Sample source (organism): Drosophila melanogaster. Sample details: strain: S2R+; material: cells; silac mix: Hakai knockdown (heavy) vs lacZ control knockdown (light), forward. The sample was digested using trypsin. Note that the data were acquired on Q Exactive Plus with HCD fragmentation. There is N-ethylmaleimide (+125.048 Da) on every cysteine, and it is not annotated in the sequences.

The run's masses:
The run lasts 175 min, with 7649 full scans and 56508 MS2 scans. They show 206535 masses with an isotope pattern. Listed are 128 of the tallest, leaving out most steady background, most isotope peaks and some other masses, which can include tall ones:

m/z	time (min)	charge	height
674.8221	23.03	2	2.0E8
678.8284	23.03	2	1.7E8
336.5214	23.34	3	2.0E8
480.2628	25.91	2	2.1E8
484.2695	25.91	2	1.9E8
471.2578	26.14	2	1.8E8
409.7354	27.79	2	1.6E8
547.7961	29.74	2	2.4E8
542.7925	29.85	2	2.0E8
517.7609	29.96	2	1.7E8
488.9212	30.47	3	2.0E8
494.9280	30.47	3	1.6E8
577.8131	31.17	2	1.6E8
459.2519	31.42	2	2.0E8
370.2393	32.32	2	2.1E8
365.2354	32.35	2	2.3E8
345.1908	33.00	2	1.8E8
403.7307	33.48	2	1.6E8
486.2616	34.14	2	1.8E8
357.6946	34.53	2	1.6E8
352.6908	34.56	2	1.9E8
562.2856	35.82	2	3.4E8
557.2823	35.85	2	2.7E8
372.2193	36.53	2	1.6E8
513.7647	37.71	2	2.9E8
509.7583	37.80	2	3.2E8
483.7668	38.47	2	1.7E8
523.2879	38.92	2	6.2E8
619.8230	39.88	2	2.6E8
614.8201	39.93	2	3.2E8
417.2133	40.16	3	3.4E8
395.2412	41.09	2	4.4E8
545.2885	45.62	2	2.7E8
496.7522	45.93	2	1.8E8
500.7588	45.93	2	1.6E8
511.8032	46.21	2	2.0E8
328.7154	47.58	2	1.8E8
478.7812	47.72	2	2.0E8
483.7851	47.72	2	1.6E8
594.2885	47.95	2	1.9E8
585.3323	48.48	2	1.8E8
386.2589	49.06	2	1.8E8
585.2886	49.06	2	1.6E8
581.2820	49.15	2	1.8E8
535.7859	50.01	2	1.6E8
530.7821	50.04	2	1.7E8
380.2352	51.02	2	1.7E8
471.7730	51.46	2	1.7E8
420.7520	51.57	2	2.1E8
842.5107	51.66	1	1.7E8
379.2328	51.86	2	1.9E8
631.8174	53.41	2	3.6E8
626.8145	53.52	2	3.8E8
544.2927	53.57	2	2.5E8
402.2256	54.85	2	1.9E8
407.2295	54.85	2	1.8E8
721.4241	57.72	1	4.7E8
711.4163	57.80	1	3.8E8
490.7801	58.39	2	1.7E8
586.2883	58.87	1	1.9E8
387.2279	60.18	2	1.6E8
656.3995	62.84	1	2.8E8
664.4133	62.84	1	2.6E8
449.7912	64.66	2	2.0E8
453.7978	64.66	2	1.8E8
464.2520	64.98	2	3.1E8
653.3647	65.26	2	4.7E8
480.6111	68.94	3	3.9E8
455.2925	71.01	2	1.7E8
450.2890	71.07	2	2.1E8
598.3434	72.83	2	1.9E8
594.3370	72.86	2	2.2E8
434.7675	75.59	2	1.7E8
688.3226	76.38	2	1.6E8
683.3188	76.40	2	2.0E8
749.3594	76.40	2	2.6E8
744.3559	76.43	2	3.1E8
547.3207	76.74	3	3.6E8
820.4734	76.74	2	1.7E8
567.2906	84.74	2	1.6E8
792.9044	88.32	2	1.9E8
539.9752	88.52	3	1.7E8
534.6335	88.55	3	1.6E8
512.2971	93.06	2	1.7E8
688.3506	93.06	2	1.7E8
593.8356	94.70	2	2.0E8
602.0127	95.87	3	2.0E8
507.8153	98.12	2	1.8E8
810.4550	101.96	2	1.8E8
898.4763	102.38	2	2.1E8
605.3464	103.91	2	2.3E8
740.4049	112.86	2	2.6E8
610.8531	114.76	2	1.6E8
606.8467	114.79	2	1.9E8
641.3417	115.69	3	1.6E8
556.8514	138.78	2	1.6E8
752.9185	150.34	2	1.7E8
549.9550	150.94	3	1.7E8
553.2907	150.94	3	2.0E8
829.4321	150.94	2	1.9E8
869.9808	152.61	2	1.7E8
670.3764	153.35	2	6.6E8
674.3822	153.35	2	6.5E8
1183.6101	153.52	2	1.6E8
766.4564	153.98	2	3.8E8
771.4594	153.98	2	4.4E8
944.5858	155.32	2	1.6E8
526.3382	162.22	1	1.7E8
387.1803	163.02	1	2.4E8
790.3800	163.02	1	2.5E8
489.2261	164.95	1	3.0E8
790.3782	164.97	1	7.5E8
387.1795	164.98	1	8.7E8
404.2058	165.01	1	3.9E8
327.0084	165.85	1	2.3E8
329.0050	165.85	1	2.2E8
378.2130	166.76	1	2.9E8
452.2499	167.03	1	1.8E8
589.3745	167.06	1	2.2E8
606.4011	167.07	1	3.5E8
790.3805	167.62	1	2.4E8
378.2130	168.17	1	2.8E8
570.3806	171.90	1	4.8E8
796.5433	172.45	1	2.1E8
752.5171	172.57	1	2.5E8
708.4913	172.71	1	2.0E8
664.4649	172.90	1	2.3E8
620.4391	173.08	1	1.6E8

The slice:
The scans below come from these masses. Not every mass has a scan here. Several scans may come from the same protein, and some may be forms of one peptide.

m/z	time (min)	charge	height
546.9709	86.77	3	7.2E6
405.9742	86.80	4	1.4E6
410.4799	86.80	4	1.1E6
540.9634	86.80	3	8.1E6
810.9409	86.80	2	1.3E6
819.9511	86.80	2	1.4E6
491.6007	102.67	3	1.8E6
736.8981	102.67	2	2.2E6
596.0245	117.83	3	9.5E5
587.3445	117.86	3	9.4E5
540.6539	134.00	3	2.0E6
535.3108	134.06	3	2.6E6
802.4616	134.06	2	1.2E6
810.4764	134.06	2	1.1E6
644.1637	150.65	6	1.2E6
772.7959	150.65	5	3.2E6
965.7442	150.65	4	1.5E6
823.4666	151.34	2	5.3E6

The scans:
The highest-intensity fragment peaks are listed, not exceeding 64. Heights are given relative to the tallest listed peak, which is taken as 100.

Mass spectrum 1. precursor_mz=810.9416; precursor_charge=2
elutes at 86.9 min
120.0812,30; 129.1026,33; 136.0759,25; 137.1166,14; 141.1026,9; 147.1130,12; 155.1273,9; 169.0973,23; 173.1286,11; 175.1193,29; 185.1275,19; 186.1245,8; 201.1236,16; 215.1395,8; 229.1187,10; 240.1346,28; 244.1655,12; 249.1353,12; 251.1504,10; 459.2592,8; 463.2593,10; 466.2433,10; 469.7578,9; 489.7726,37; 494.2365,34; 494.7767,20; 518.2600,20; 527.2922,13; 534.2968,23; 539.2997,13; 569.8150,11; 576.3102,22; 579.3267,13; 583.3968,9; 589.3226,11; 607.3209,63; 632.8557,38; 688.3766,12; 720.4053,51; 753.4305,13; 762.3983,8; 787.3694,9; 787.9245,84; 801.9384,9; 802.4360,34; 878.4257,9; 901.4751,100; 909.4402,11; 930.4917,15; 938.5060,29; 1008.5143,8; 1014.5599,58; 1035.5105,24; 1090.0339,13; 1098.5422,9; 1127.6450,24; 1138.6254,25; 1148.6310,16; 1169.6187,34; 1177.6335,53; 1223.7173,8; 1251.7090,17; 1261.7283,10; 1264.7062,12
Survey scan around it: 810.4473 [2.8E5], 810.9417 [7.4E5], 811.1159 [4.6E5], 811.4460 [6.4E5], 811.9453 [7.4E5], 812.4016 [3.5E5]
Match: DLQHLLPIDSEGKR (firm)
From: Fimbrin (Fim, O61604)
Fragment annotation: 175.1193 y1, 576.3102 y5, 901.4751 y8, 1014.5599 y9, 1127.6450 y10, 1264.7062 y11, 632.8557 y11(2+), 753.4305 y13(2+), 229.1187 b2, 494.2365 b4, 607.3209 b5, 720.4053 b6, 688.3766 y12-17(2+), 201.1236 a2, 466.2433 a4, 579.3267 a5, 801.9384 p-18(2+)

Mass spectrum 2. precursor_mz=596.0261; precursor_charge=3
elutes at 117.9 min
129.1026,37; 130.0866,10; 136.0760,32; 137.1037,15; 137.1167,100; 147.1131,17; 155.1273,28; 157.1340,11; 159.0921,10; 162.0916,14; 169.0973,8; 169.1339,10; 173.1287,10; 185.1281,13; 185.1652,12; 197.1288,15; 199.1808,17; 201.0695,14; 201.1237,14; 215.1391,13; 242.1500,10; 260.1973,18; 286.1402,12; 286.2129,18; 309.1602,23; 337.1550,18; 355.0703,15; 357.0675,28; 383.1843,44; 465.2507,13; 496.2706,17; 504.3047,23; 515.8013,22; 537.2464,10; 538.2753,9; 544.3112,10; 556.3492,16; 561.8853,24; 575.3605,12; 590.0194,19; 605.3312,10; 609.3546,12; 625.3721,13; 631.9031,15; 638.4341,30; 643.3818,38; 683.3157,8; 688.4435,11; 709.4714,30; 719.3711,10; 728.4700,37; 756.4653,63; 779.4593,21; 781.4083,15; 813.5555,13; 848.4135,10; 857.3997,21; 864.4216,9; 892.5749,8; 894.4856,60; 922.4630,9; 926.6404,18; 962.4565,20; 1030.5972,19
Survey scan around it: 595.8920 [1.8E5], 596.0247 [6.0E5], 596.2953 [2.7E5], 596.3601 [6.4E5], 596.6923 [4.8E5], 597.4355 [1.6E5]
Match: R(+10)LYLSIK(+8)DGILLCK(+8) (firm)
From: Fimbrin (Fim, O61604)
Fragment annotation: 155.1273 y1, 383.1843 y2, 496.2706 y3, 609.3546 y4, 779.4593 y6, 894.4856 y7, 1030.5972 y8, 515.8013 y8(2+), 556.3492 b4, 643.3818 b5, 756.4653 b6, 892.5749 b7, 504.3047 b8(2+), 137.1167 y1-18, 625.3721 b5-18, 728.4700 a6, 590.0194 p-18(3+), 286.1402 int. DGI, 136.0760 Imm-Y

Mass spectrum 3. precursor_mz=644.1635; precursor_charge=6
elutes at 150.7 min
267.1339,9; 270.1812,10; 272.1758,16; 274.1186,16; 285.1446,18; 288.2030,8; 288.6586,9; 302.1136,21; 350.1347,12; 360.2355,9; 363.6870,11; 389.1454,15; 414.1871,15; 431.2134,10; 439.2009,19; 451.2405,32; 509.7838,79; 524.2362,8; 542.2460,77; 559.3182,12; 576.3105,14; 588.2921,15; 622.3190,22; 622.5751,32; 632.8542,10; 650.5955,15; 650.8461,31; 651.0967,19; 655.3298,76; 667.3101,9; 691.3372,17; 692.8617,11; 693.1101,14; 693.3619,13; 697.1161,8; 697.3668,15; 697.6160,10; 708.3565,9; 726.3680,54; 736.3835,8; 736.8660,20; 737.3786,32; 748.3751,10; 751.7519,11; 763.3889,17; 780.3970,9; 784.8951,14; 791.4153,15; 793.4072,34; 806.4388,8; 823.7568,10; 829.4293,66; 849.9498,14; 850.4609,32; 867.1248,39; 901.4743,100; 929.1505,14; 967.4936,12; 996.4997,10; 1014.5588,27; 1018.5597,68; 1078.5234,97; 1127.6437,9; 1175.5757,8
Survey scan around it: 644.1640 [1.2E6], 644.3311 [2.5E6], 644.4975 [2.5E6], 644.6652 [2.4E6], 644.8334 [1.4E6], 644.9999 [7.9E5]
Against scan 1, the neutral mass is about 2239.07 Da heavier. Shared peaks include that scan's y5, y8, y9, y10 and y11(2+).
Match: (ac)-LEEQLAFSDWINSNLGHDKDLQHLLPIDSEGKR (good)
From: Fimbrin (Fim, O61604)
Fragment annotation: 360.2355 y3, 576.3105 y5, 288.6586 y5(2+), 691.3372 y6, 901.4743 y8, 451.2405 y8(2+), 1014.5588 y9, 1127.6437 y10, 632.8542 y11(2+), 791.4153 y21(3+), 829.4293 y22(3+), 867.1248 y23(3+), 929.1505 y24(3+), 967.4936 y25(3+), 996.4997 y26(3+), 285.1446 b2, 414.1871 b3, 542.2460 b4, 655.3298 b5, 726.3680 b6, 267.1339 b2-18, 524.2362 b4-18, 708.3565 b6-18, 274.1186 int. DW-28, 302.1136 int. DW, 350.1347 int. FSD, 389.1454 int. SDW

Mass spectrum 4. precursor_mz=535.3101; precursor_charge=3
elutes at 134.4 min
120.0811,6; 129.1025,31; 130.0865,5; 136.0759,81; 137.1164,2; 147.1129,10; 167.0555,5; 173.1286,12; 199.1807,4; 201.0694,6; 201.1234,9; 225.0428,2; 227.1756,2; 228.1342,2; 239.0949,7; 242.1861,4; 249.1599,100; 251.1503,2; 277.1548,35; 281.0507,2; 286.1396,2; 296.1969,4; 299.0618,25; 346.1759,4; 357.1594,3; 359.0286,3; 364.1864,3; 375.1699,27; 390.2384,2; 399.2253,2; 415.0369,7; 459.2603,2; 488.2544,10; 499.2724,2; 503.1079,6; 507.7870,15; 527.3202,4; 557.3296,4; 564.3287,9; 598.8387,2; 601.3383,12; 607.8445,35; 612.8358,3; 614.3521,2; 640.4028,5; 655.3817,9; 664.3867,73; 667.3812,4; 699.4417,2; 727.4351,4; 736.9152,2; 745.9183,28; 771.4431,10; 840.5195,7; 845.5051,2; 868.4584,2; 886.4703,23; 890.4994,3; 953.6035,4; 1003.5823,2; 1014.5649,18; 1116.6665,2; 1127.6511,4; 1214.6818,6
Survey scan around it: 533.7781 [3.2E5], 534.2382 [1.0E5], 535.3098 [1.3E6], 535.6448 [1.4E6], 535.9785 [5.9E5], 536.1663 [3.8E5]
Match: LYLSIKDGILLCK (firm)
From: Fimbrin (Fim, O61604)
Fragment annotation: 147.1129 y1, 375.1699 y2, 488.2544 y3, 601.3383 y4, 771.4431 y6, 886.4703 y7, 1014.5649 y8, 507.7870 y8(2+), 1127.6511 y9, 564.3287 y9(2+), 1214.6818 y10, 607.8445 y10(2+), 664.3867 y11(2+), 745.9183 y12(2+), 277.1548 b2, 390.2384 b3, 890.4994 b8, 1003.5823 b9, 1116.6665 b10, 129.1025 y1-18, 130.0865 y1-17, 357.1594 y2-18, 868.4584 y7-18, 499.2724 y8-17(2+), 598.8387 y10-18(2+), 655.3817 y11-18(2+), 736.9152 y12-18(2+), 459.2603 b4-18, 249.1599 a2, 173.1286 int. LS-28, 199.1807 int. IL-28, 201.1234 int. LS, 227.1756 int. IL, 242.1861 int. IK, 286.1396 int. DGI, 346.1759 int. YLS-18, 364.1864 int. YLS, 399.2253 int. DGIL, 136.0759 Imm-Y

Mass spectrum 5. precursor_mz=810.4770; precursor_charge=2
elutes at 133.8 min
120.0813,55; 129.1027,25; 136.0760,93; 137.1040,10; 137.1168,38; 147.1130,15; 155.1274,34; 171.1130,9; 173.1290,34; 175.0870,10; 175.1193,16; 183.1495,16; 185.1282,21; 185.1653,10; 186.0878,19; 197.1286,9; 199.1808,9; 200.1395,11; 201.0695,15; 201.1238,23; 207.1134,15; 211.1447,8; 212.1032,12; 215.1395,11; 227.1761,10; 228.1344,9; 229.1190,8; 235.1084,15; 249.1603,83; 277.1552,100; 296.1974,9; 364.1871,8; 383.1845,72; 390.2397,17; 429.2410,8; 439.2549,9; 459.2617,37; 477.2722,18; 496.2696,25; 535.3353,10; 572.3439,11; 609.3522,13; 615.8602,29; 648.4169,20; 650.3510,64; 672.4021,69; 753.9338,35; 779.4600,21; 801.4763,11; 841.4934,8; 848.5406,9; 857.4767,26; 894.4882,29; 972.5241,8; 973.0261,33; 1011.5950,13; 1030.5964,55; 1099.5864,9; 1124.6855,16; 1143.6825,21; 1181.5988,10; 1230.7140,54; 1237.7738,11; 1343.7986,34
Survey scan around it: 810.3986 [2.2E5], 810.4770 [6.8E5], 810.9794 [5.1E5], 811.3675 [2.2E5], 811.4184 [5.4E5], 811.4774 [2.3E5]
Compared with scan 4, the neutral mass is about 16.03 Da heavier. Recurring here: scan 4's b2 and b3. Moved by the same mass, divided by the ion's charge: scan 4's y8 to 1030.5964, y9 to 1143.6825, y9(2+) to 572.3439, y10 to 1230.7140, y10(2+) to 615.8602.
Match: LYLSIK(+8)DGILLCK(+8) (firm)
From: Fimbrin (Fim, O61604)
Fragment annotation: 155.1274 y1, 383.1845 y2, 496.2696 y3, 609.3522 y4, 779.4600 y6, 894.4882 y7, 1030.5964 y8, 1143.6825 y9, 572.3439 y9(2+), 1230.7140 y10, 615.8602 y10(2+), 1343.7986 y11, 672.4021 y11(2+), 753.9338 y12(2+), 277.1552 b2, 390.2397 b3, 477.2722 b4, 841.4934 b7, 1011.5950 b9, 1124.6855 b10, 1237.7738 b11, 137.1168 y1-18, 459.2617 b4-18, 249.1603 a2, 801.4763 p-18(2+), 171.1130 int. GI, 173.1290 int. LS-28, 199.1808 int. IL-28, 201.1238 int. LS, 227.1761 int. IL, 364.1871 int. YLS, 136.0760 Imm-Y

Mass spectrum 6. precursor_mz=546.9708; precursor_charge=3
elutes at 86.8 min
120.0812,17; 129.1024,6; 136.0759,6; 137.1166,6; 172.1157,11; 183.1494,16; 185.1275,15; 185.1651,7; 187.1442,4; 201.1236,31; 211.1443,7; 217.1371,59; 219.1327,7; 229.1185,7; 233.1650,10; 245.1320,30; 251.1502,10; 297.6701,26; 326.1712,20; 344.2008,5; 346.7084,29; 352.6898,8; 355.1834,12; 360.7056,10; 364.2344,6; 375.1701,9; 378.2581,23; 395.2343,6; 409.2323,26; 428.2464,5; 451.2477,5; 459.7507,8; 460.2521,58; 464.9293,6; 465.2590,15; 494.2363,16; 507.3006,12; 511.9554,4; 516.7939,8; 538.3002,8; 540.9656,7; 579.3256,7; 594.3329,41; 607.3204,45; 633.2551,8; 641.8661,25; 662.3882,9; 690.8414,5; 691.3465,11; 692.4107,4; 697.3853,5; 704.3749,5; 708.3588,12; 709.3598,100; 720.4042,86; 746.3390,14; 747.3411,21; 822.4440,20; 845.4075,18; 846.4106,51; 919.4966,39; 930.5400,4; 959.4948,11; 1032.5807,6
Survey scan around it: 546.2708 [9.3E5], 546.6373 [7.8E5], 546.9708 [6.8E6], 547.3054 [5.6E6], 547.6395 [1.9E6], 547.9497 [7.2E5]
Compared with scan 1, this peptide measures about 18.02 Da heavier. The peaks in common include that scan's b2, b4, b5 and b6. Shifted by that mass, divided by the ion's charge: scan 1's y5 to 594.3329, y8 to 919.4966, y9 to 1032.5807, y11(2+) to 641.8661.
Match: DLQHLLPIDSEGK(+8)R(+10) (firm)
From: Fimbrin (Fim, O61604)
Fragment annotation: 185.1275 y1, 378.2581 y3, 507.3006 y4, 594.3329 y5, 297.6701 y5(2+), 709.3598 y6, 355.1834 y6(2+), 822.4440 y7, 919.4966 y8, 460.2521 y8(2+), 1032.5807 y9, 516.7939 y9(2+), 641.8661 y11(2+), 428.2464 y11(3+), 229.1185 b2, 494.2363 b4, 607.3204 b5, 720.4042 b6, 360.7056 b6(2+), 409.2323 b7(2+), 930.5400 b8, 691.3465 y6-18, 451.2477 y8-18(2+), 697.3853 y12-17(2+), 201.1236 a2, 579.3256 a5, 692.4107 a6, 540.9656 p-18(3+), 183.1494 int. LP-28, 211.1443 int. LP, 251.1502 int. HL, 326.1712 int. PID, 364.2344 int. HLL

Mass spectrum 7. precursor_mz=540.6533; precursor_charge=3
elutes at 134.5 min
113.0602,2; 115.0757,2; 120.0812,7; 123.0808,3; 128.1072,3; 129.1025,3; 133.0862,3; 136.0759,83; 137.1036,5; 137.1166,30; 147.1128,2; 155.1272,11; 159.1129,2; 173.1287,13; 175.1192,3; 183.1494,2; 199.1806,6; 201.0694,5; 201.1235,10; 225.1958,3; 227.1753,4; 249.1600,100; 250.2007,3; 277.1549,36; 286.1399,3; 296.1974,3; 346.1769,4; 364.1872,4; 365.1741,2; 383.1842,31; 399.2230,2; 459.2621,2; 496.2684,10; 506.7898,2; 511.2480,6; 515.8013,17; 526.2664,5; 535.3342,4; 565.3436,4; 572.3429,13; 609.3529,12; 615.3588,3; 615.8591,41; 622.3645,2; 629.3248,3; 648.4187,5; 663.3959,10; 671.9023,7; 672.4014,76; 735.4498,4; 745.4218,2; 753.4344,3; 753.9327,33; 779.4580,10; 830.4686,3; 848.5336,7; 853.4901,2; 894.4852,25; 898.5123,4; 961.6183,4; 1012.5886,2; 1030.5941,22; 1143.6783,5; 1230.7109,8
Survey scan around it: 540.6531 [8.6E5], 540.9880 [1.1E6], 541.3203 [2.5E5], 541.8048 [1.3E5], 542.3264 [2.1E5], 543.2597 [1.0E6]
Same neutral mass as scan 5, in a different charge state. Recurring here: that scan's y7, y8, y9, y9(2+), y10, y10(2+), y11(2+) and y12(2+).
Match: LYLSIK(+8)DGILLCK(+8) (firm)
From: Fimbrin (Fim, O61604)
Fragment annotation: 155.1272 y1, 383.1842 y2, 496.2684 y3, 609.3529 y4, 779.4580 y6, 894.4852 y7, 1030.5941 y8, 515.8013 y8(2+), 1143.6783 y9, 572.3429 y9(2+), 1230.7109 y10, 615.8591 y10(2+), 672.4014 y11(2+), 753.9327 y12(2+), 277.1549 b2, 898.5123 b8, 137.1166 y1-18, 365.1741 y2-18, 1012.5886 y8-18, 663.3959 y11-18(2+), 745.4218 y12-17(2+), 459.2621 b4-18, 249.1600 a2, 173.1287 int. LS-28, 199.1806 int. IL-28, 201.1235 int. LS, 227.1753 int. IL, 250.2007 int. IK(+8), 286.1399 int. DGI, 346.1769 int. YLS-18, 364.1872 int. YLS, 399.2230 int. DGIL, 136.0759 Imm-Y

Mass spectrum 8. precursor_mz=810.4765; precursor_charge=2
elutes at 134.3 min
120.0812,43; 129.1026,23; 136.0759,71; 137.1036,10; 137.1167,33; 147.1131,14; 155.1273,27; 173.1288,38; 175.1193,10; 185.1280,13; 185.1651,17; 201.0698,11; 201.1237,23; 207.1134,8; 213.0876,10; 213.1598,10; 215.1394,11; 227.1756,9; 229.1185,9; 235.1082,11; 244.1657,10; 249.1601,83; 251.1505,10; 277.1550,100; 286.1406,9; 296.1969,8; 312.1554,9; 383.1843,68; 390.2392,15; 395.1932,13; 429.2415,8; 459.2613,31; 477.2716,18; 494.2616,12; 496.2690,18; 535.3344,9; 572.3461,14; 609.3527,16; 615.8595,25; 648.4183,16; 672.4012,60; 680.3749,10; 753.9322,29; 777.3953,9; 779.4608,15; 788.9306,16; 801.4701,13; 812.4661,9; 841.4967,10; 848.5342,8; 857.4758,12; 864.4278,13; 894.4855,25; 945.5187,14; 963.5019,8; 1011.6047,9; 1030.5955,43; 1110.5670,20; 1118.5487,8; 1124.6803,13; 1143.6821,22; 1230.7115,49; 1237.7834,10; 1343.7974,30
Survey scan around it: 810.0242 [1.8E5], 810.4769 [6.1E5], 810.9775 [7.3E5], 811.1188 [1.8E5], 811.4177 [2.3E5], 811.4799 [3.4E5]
Same neutral mass as scan 7, in a different charge state and at about the same time. Recurring here: scan 7's y7, y8, y9, y9(2+), y10, y10(2+), y11(2+) and y12(2+).
Match: LYLSIK(+8)DGILLCK(+8) (firm)
From: Fimbrin (Fim, O61604)
Fragment annotation: 155.1273 y1, 383.1843 y2, 496.2690 y3, 609.3527 y4, 779.4608 y6, 894.4855 y7, 1030.5955 y8, 1143.6821 y9, 572.3461 y9(2+), 1230.7115 y10, 615.8595 y10(2+), 1343.7974 y11, 672.4012 y11(2+), 753.9322 y12(2+), 277.1550 b2, 390.2392 b3, 477.2716 b4, 841.4967 b7, 1011.6047 b9, 1124.6803 b10, 137.1167 y1-18, 459.2613 b4-18, 249.1601 a2, 801.4701 p-18(2+), 173.1288 int. LS-28, 201.1237 int. LS, 227.1756 int. IL, 286.1406 int. DGI, 136.0759 Imm-Y

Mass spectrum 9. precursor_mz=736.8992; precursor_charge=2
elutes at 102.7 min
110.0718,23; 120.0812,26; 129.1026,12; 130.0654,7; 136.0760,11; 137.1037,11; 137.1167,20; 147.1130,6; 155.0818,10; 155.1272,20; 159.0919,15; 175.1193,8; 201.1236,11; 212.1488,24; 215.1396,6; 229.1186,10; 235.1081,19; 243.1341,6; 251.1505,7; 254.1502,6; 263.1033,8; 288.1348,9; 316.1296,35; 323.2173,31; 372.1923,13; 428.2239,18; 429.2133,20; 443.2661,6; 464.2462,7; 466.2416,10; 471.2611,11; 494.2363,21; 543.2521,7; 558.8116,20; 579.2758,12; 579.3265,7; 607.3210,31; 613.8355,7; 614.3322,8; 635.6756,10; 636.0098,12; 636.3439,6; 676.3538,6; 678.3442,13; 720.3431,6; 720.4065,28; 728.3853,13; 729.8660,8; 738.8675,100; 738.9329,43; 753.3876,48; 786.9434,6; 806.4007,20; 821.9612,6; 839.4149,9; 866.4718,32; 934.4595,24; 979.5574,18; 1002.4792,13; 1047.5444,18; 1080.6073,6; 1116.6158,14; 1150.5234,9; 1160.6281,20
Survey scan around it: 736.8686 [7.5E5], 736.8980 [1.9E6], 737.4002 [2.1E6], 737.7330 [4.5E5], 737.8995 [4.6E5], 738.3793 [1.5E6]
Relative to scan 1, this peptide measures about 148.08 Da lighter. Recurring here: that scan's b2, b4, b5 and b6. Shifted by that mass: that scan's y5 to 428.2239 (y4 here), y8 to 753.3876 (y7 here), y9 to 866.4718 (y8 here), y10 to 979.5574 (y9 here), y11 to 1116.6158 (y10 here).
Match: DLQHLLPIDSEGK(+8) (firm)
From: Fimbrin (Fim, O61604)
Fragment annotation: 155.1272 y1, 212.1488 y2, 428.2239 y4, 543.2521 y5, 753.3876 y7, 866.4718 y8, 979.5574 y9, 1116.6158 y10, 558.8116 y10(2+), 229.1186 b2, 494.2363 b4, 607.3210 b5, 720.4065 b6, 137.1167 y1-18, 613.8355 y11-18(2+), 614.3322 y11-17(2+), 201.1236 a2, 466.2416 a4, 579.3265 a5, 728.3853 p-17(2+), 110.0718 Imm-H

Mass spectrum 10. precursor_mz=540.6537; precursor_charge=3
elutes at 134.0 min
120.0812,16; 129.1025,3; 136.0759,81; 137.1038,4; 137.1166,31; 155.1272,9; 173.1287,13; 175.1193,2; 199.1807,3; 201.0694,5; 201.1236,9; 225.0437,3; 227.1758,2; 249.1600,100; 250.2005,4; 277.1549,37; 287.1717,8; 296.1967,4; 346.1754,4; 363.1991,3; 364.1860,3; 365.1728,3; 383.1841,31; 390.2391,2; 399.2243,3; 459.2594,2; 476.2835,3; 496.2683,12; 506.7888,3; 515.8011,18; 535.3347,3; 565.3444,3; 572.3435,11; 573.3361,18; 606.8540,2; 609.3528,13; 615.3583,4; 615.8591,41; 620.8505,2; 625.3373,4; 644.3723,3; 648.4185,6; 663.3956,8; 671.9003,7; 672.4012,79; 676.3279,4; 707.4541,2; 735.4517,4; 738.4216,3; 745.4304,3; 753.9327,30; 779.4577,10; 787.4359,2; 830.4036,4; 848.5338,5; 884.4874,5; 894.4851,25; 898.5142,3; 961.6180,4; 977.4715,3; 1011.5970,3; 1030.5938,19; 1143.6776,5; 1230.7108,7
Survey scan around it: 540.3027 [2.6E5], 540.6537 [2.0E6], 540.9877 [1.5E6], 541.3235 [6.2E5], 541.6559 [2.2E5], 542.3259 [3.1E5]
The same neutral mass as scan 5, in a different charge state and at about the same time. Shared peaks include scan 5's y7, y8, y9, y9(2+), y10, y10(2+), y11(2+) and y12(2+).
Match: LYLSIK(+8)DGILLCK(+8) (firm)
From: Fimbrin (Fim, O61604)
Fragment annotation: 155.1272 y1, 383.1841 y2, 496.2683 y3, 609.3528 y4, 779.4577 y6, 894.4851 y7, 1030.5938 y8, 515.8011 y8(2+), 1143.6776 y9, 572.3435 y9(2+), 1230.7108 y10, 615.8591 y10(2+), 672.4012 y11(2+), 753.9327 y12(2+), 277.1549 b2, 390.2391 b3, 898.5142 b8, 1011.5970 b9, 137.1166 y1-18, 365.1728 y2-18, 606.8540 y10-18(2+), 663.3956 y11-18(2+), 459.2594 b4-18, 249.1600 a2, 173.1287 int. LS-28, 199.1807 int. IL-28, 201.1236 int. LS, 227.1758 int. IL, 250.2005 int. IK(+8), 346.1754 int. YLS-18, 364.1860 int. YLS, 399.2243 int. DGIL, 136.0759 Imm-Y

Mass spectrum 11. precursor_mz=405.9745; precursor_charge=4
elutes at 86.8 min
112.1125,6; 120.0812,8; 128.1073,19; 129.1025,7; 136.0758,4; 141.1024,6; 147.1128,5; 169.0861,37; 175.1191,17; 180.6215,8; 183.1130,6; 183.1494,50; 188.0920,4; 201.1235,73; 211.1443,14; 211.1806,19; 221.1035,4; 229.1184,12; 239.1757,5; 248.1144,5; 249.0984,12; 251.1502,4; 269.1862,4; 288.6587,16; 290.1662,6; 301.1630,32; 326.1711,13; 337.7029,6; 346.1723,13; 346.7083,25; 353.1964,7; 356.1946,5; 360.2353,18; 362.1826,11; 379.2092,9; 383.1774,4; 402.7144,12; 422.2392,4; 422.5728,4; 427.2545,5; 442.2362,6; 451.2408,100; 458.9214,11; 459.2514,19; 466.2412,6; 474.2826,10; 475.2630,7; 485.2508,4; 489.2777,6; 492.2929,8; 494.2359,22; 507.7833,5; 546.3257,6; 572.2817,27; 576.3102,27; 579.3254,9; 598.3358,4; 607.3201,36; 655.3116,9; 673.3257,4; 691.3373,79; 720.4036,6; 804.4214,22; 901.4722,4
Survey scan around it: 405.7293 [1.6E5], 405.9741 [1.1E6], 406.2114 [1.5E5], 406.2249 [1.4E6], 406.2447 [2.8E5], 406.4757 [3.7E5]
The same neutral mass as scan 1, at another charge and at about the same time. The peaks in common include scan 1's b2, b4, b5, b6, y1, y5 and y8.
Match: DLQHLLPIDSEGKR (firm)
From: Fimbrin (Fim, O61604)
Fragment annotation: 175.1191 y1, 360.2353 y3, 180.6215 y3(2+), 489.2777 y4, 576.3102 y5, 288.6587 y5(2+), 691.3373 y6, 346.1723 y6(2+), 804.4214 y7, 402.7144 y7(2+), 901.4722 y8, 451.2408 y8(2+), 301.1630 y8(3+), 507.7833 y9(2+), 422.2392 y11(3+), 229.1184 b2, 494.2359 b4, 607.3201 b5, 720.4036 b6, 673.3257 y6-18, 442.2362 y8-18(2+), 201.1235 a2, 466.2412 a4, 579.3254 a5, 183.1494 int. LP-28, 211.1443 int. LP, 251.1502 int. HL, 326.1711 int. PID, 379.2092 int. LQH, 492.2929 int. LQHL, 422.5728 y11(3+) M+1

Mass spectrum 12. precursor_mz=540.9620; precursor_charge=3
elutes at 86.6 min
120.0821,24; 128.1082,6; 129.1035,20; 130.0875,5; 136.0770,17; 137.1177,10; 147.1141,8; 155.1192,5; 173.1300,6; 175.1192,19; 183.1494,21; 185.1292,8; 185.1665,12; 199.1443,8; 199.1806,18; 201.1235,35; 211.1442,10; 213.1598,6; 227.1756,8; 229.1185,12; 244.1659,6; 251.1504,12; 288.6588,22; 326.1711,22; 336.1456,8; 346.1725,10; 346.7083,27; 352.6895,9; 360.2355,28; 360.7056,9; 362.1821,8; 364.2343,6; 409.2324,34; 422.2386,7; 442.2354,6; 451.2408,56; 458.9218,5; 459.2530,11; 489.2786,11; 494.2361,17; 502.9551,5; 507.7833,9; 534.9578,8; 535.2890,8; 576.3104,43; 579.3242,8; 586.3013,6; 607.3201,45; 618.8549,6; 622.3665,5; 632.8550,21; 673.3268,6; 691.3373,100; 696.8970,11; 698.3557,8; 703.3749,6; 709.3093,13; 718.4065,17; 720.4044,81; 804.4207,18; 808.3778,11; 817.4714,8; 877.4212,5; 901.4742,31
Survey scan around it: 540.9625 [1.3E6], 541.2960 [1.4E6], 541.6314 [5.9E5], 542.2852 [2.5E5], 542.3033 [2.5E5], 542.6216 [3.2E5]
The same neutral mass as scan 1, in a different charge state and at about the same time. Shared peaks include scan 1's b2, b4, b5, b6, y1, y5, y8 and y11(2+).
Match: DLQHLLPIDSEGKR (firm)
From: Fimbrin (Fim, O61604)
Fragment annotation: 175.1192 y1, 360.2355 y3, 489.2786 y4, 576.3104 y5, 288.6588 y5(2+), 691.3373 y6, 346.1725 y6(2+), 804.4207 y7, 901.4742 y8, 451.2408 y8(2+), 507.7833 y9(2+), 632.8550 y11(2+), 422.2386 y11(3+), 229.1185 b2, 494.2361 b4, 607.3201 b5, 720.4044 b6, 360.7056 b6(2+), 409.2324 b7(2+), 673.3268 y6-18, 442.2354 y8-18(2+), 703.3749 b6-17, 201.1235 a2, 579.3242 a5, 534.9578 p-18(3+), 535.2890 p-17(3+), 183.1494 int. LP-28, 199.1806 int. LL-28, 211.1442 int. LP, 227.1756 int. LL, 251.1504 int. HL, 326.1711 int. PID, 364.2343 int. HLL

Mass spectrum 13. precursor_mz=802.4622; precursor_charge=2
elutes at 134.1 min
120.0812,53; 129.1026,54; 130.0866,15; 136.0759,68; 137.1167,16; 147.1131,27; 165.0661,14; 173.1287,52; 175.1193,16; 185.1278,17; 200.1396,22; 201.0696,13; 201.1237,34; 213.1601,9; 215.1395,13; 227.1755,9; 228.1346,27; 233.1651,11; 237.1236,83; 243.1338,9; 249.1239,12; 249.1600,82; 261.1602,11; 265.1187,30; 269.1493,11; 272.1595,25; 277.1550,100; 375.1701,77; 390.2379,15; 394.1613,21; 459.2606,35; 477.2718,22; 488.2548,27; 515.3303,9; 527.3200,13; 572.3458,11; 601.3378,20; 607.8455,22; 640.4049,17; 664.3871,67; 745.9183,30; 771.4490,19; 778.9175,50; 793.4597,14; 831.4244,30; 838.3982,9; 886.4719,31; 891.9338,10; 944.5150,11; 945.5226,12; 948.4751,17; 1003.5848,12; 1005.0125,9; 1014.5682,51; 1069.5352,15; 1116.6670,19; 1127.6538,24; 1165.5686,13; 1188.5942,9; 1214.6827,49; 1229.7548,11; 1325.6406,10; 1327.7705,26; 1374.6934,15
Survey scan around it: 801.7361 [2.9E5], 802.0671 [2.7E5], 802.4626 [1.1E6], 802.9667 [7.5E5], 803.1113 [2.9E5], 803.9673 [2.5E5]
The same neutral mass as scan 4, in a different charge state and at about the same time. Shared peaks include that scan's y6, y7, y8, y9, y10, y10(2+), y11(2+) and y12(2+).
Match: LYLSIKDGILLCK (firm)
From: Fimbrin (Fim, O61604)
Fragment annotation: 147.1131 y1, 375.1701 y2, 488.2548 y3, 601.3378 y4, 771.4490 y6, 886.4719 y7, 1014.5682 y8, 1127.6538 y9, 1214.6827 y10, 607.8455 y10(2+), 1327.7705 y11, 664.3871 y11(2+), 745.9183 y12(2+), 277.1550 b2, 390.2379 b3, 477.2718 b4, 1003.5848 b9, 1116.6670 b10, 1229.7548 b11, 129.1026 y1-18, 130.0866 y1-17, 459.2606 b4-18, 572.3458 b5-18, 249.1600 a2, 793.4597 p-18(2+), 173.1287 int. LS-28, 201.1237 int. LS, 227.1755 int. IL, 136.0759 Imm-Y

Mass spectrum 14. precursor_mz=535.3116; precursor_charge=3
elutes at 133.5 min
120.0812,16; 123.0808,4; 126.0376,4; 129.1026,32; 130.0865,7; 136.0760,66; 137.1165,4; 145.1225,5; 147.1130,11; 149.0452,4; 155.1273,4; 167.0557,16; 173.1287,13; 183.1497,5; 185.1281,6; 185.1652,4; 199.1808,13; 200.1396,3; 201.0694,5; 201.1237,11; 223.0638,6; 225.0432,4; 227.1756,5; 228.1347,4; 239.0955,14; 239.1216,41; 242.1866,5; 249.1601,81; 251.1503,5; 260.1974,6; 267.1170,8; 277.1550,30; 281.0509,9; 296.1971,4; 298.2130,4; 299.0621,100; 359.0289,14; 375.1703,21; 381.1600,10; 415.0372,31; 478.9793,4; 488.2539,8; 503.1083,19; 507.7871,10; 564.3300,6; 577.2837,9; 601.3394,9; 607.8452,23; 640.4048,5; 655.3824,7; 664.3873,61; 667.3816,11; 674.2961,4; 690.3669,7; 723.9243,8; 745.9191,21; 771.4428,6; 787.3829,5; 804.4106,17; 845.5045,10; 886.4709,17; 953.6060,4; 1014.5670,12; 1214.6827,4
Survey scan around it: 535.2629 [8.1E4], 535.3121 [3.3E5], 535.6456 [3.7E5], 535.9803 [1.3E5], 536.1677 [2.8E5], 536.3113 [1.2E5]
Same neutral mass as scan 13, in a different charge state. Recurring here: scan 13's y4, y6, y7, y8, y10, y10(2+), y11(2+) and y12(2+).
Match: LYLSIKDGILLCK (firm)
From: Fimbrin (Fim, O61604)
Fragment annotation: 147.1130 y1, 375.1703 y2, 488.2539 y3, 601.3394 y4, 771.4428 y6, 886.4709 y7, 1014.5670 y8, 507.7871 y8(2+), 564.3300 y9(2+), 1214.6827 y10, 607.8452 y10(2+), 664.3873 y11(2+), 745.9191 y12(2+), 277.1550 b2, 129.1026 y1-18, 130.0865 y1-17, 655.3824 y11-18(2+), 249.1601 a2, 173.1287 int. LS-28, 199.1808 int. IL-28, 201.1237 int. LS, 227.1756 int. IL, 242.1866 int. IK, 136.0760 Imm-Y

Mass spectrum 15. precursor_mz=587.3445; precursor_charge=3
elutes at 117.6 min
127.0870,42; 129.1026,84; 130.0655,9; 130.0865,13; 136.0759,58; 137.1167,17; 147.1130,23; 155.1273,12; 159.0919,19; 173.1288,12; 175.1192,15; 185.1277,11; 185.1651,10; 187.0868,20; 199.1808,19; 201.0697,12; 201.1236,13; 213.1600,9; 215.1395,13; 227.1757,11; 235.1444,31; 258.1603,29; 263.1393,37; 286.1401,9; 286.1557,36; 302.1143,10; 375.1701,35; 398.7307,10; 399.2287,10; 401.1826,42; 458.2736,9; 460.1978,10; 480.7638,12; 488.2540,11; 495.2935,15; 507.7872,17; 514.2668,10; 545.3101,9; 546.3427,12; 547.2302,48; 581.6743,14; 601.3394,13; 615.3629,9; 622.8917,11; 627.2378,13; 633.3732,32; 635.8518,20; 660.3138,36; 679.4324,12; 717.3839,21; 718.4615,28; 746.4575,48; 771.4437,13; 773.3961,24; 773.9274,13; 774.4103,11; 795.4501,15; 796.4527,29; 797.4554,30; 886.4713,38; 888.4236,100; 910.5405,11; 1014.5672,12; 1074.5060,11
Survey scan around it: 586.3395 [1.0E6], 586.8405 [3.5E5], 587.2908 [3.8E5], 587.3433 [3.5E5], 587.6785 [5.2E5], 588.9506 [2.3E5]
Relative to scan 14, this peptide measures about 156.10 Da heavier. Shared peaks include that scan's y1, y2, y3, y4, y6, y7, y8 and y8(2+).
Match: RLYLSIKDGILLCK (firm)
From: Fimbrin (Fim, O61604)
Fragment annotation: 147.1130 y1, 375.1701 y2, 488.2540 y3, 601.3394 y4, 771.4437 y6, 886.4713 y7, 1014.5672 y8, 507.7872 y8(2+), 546.3427 b4, 633.3732 b5, 746.4575 b6, 495.2935 b8(2+), 129.1026 y1-18, 130.0865 y1-17, 127.0870 b2-17(2+), 615.3629 b5-18, 718.4615 a6, 581.6743 p-17(3+), 286.1401 int. DGI, 136.0759 Imm-Y

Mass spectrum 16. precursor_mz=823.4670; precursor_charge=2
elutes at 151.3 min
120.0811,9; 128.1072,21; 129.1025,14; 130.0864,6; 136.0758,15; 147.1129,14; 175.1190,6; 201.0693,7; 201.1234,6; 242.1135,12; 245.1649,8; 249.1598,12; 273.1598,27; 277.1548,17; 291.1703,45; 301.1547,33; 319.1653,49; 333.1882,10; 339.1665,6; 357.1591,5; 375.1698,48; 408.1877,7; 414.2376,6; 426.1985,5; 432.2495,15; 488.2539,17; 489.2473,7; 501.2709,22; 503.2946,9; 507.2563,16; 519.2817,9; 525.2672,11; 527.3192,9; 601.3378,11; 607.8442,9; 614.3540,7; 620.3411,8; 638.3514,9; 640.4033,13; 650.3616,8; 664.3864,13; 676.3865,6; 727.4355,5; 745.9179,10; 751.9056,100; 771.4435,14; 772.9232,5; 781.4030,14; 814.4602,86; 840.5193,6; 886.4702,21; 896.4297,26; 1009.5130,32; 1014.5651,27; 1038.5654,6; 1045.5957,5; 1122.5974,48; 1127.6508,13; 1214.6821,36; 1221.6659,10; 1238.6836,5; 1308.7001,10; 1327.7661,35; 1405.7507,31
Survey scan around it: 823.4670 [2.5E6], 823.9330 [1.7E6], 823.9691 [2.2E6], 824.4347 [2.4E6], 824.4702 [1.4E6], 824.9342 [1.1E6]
Relative to scan 14, this peptide measures about 42.01 Da heavier. Shared peaks include scan 14's y4, y6, y7, y8, y10, y10(2+), y11(2+) and y12(2+). Moved by the same mass: scan 14's b2 to 319.1653.
Match: (ac)-LYLSIKDGILLCK (fair)
From: Fimbrin (Fim, O61604), if the peptide is right
Fragment annotation: 147.1129 y1, 375.1698 y2, 488.2539 y3, 601.3378 y4, 771.4435 y6, 886.4702 y7, 1014.5651 y8, 1127.6508 y9, 1214.6821 y10, 607.8442 y10(2+), 1327.7661 y11, 664.3864 y11(2+), 745.9179 y12(2+), 319.1653 b2, 432.2495 b3, 519.2817 b4, 1045.5957 b9, 129.1025 y1-18, 130.0864 y1-17, 357.1591 y2-18, 301.1547 b2-18, 414.2376 b3-18, 501.2709 b4-18, 614.3540 b5-18, 128.1072 a1, 291.1703 a2, 814.4602 p-18(2+), 201.1234 int. LS, 249.1598 int. YL-28, 277.1548 int. YL, 136.0758 Imm-Y

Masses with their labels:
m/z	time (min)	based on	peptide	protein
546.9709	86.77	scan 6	DLQHLLPIDSEGK(+8)R(+10)	Fim
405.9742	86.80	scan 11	DLQHLLPIDSEGKR	Fim
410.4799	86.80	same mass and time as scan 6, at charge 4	DLQHLLPIDSEGK(+8)R(+10)	Fim
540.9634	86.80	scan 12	DLQHLLPIDSEGKR	Fim
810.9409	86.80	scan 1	DLQHLLPIDSEGKR	Fim
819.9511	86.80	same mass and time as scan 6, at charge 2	DLQHLLPIDSEGK(+8)R(+10)	Fim
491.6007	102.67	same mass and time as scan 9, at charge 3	DLQHLLPIDSEGK(+8)	Fim
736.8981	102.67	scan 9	DLQHLLPIDSEGK(+8)	Fim
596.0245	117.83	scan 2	R(+10)LYLSIK(+8)DGILLCK(+8)	Fim
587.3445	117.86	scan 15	RLYLSIKDGILLCK	Fim
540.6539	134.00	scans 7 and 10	LYLSIK(+8)DGILLCK(+8)	Fim
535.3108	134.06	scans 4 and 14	LYLSIKDGILLCK	Fim
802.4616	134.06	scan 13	LYLSIKDGILLCK	Fim
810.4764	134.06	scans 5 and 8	LYLSIK(+8)DGILLCK(+8)	Fim
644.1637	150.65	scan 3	(ac)-LEEQLAFSDWINSNLGHDKDLQHLLPIDSEGKR	Fim
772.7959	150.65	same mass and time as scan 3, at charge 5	(ac)-LEEQLAFSDWINSNLGHDKDLQHLLPIDSEGKR	Fim
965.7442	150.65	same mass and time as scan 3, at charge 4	(ac)-LEEQLAFSDWINSNLGHDKDLQHLLPIDSEGKR	Fim
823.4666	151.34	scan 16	(ac)-LYLSIKDGILLCK (uncertain)	Fim, if the peptide is right

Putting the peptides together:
- Scans 1, 2, 3, 4, 5, 6, 7, 8, 9, 10, 11, 12, 13, 14 and 15: 5 peptides of Fimbrin (Fim, O61604). These scans cover residues 125-170 of its 640 residues. Scan 16 may belong here too.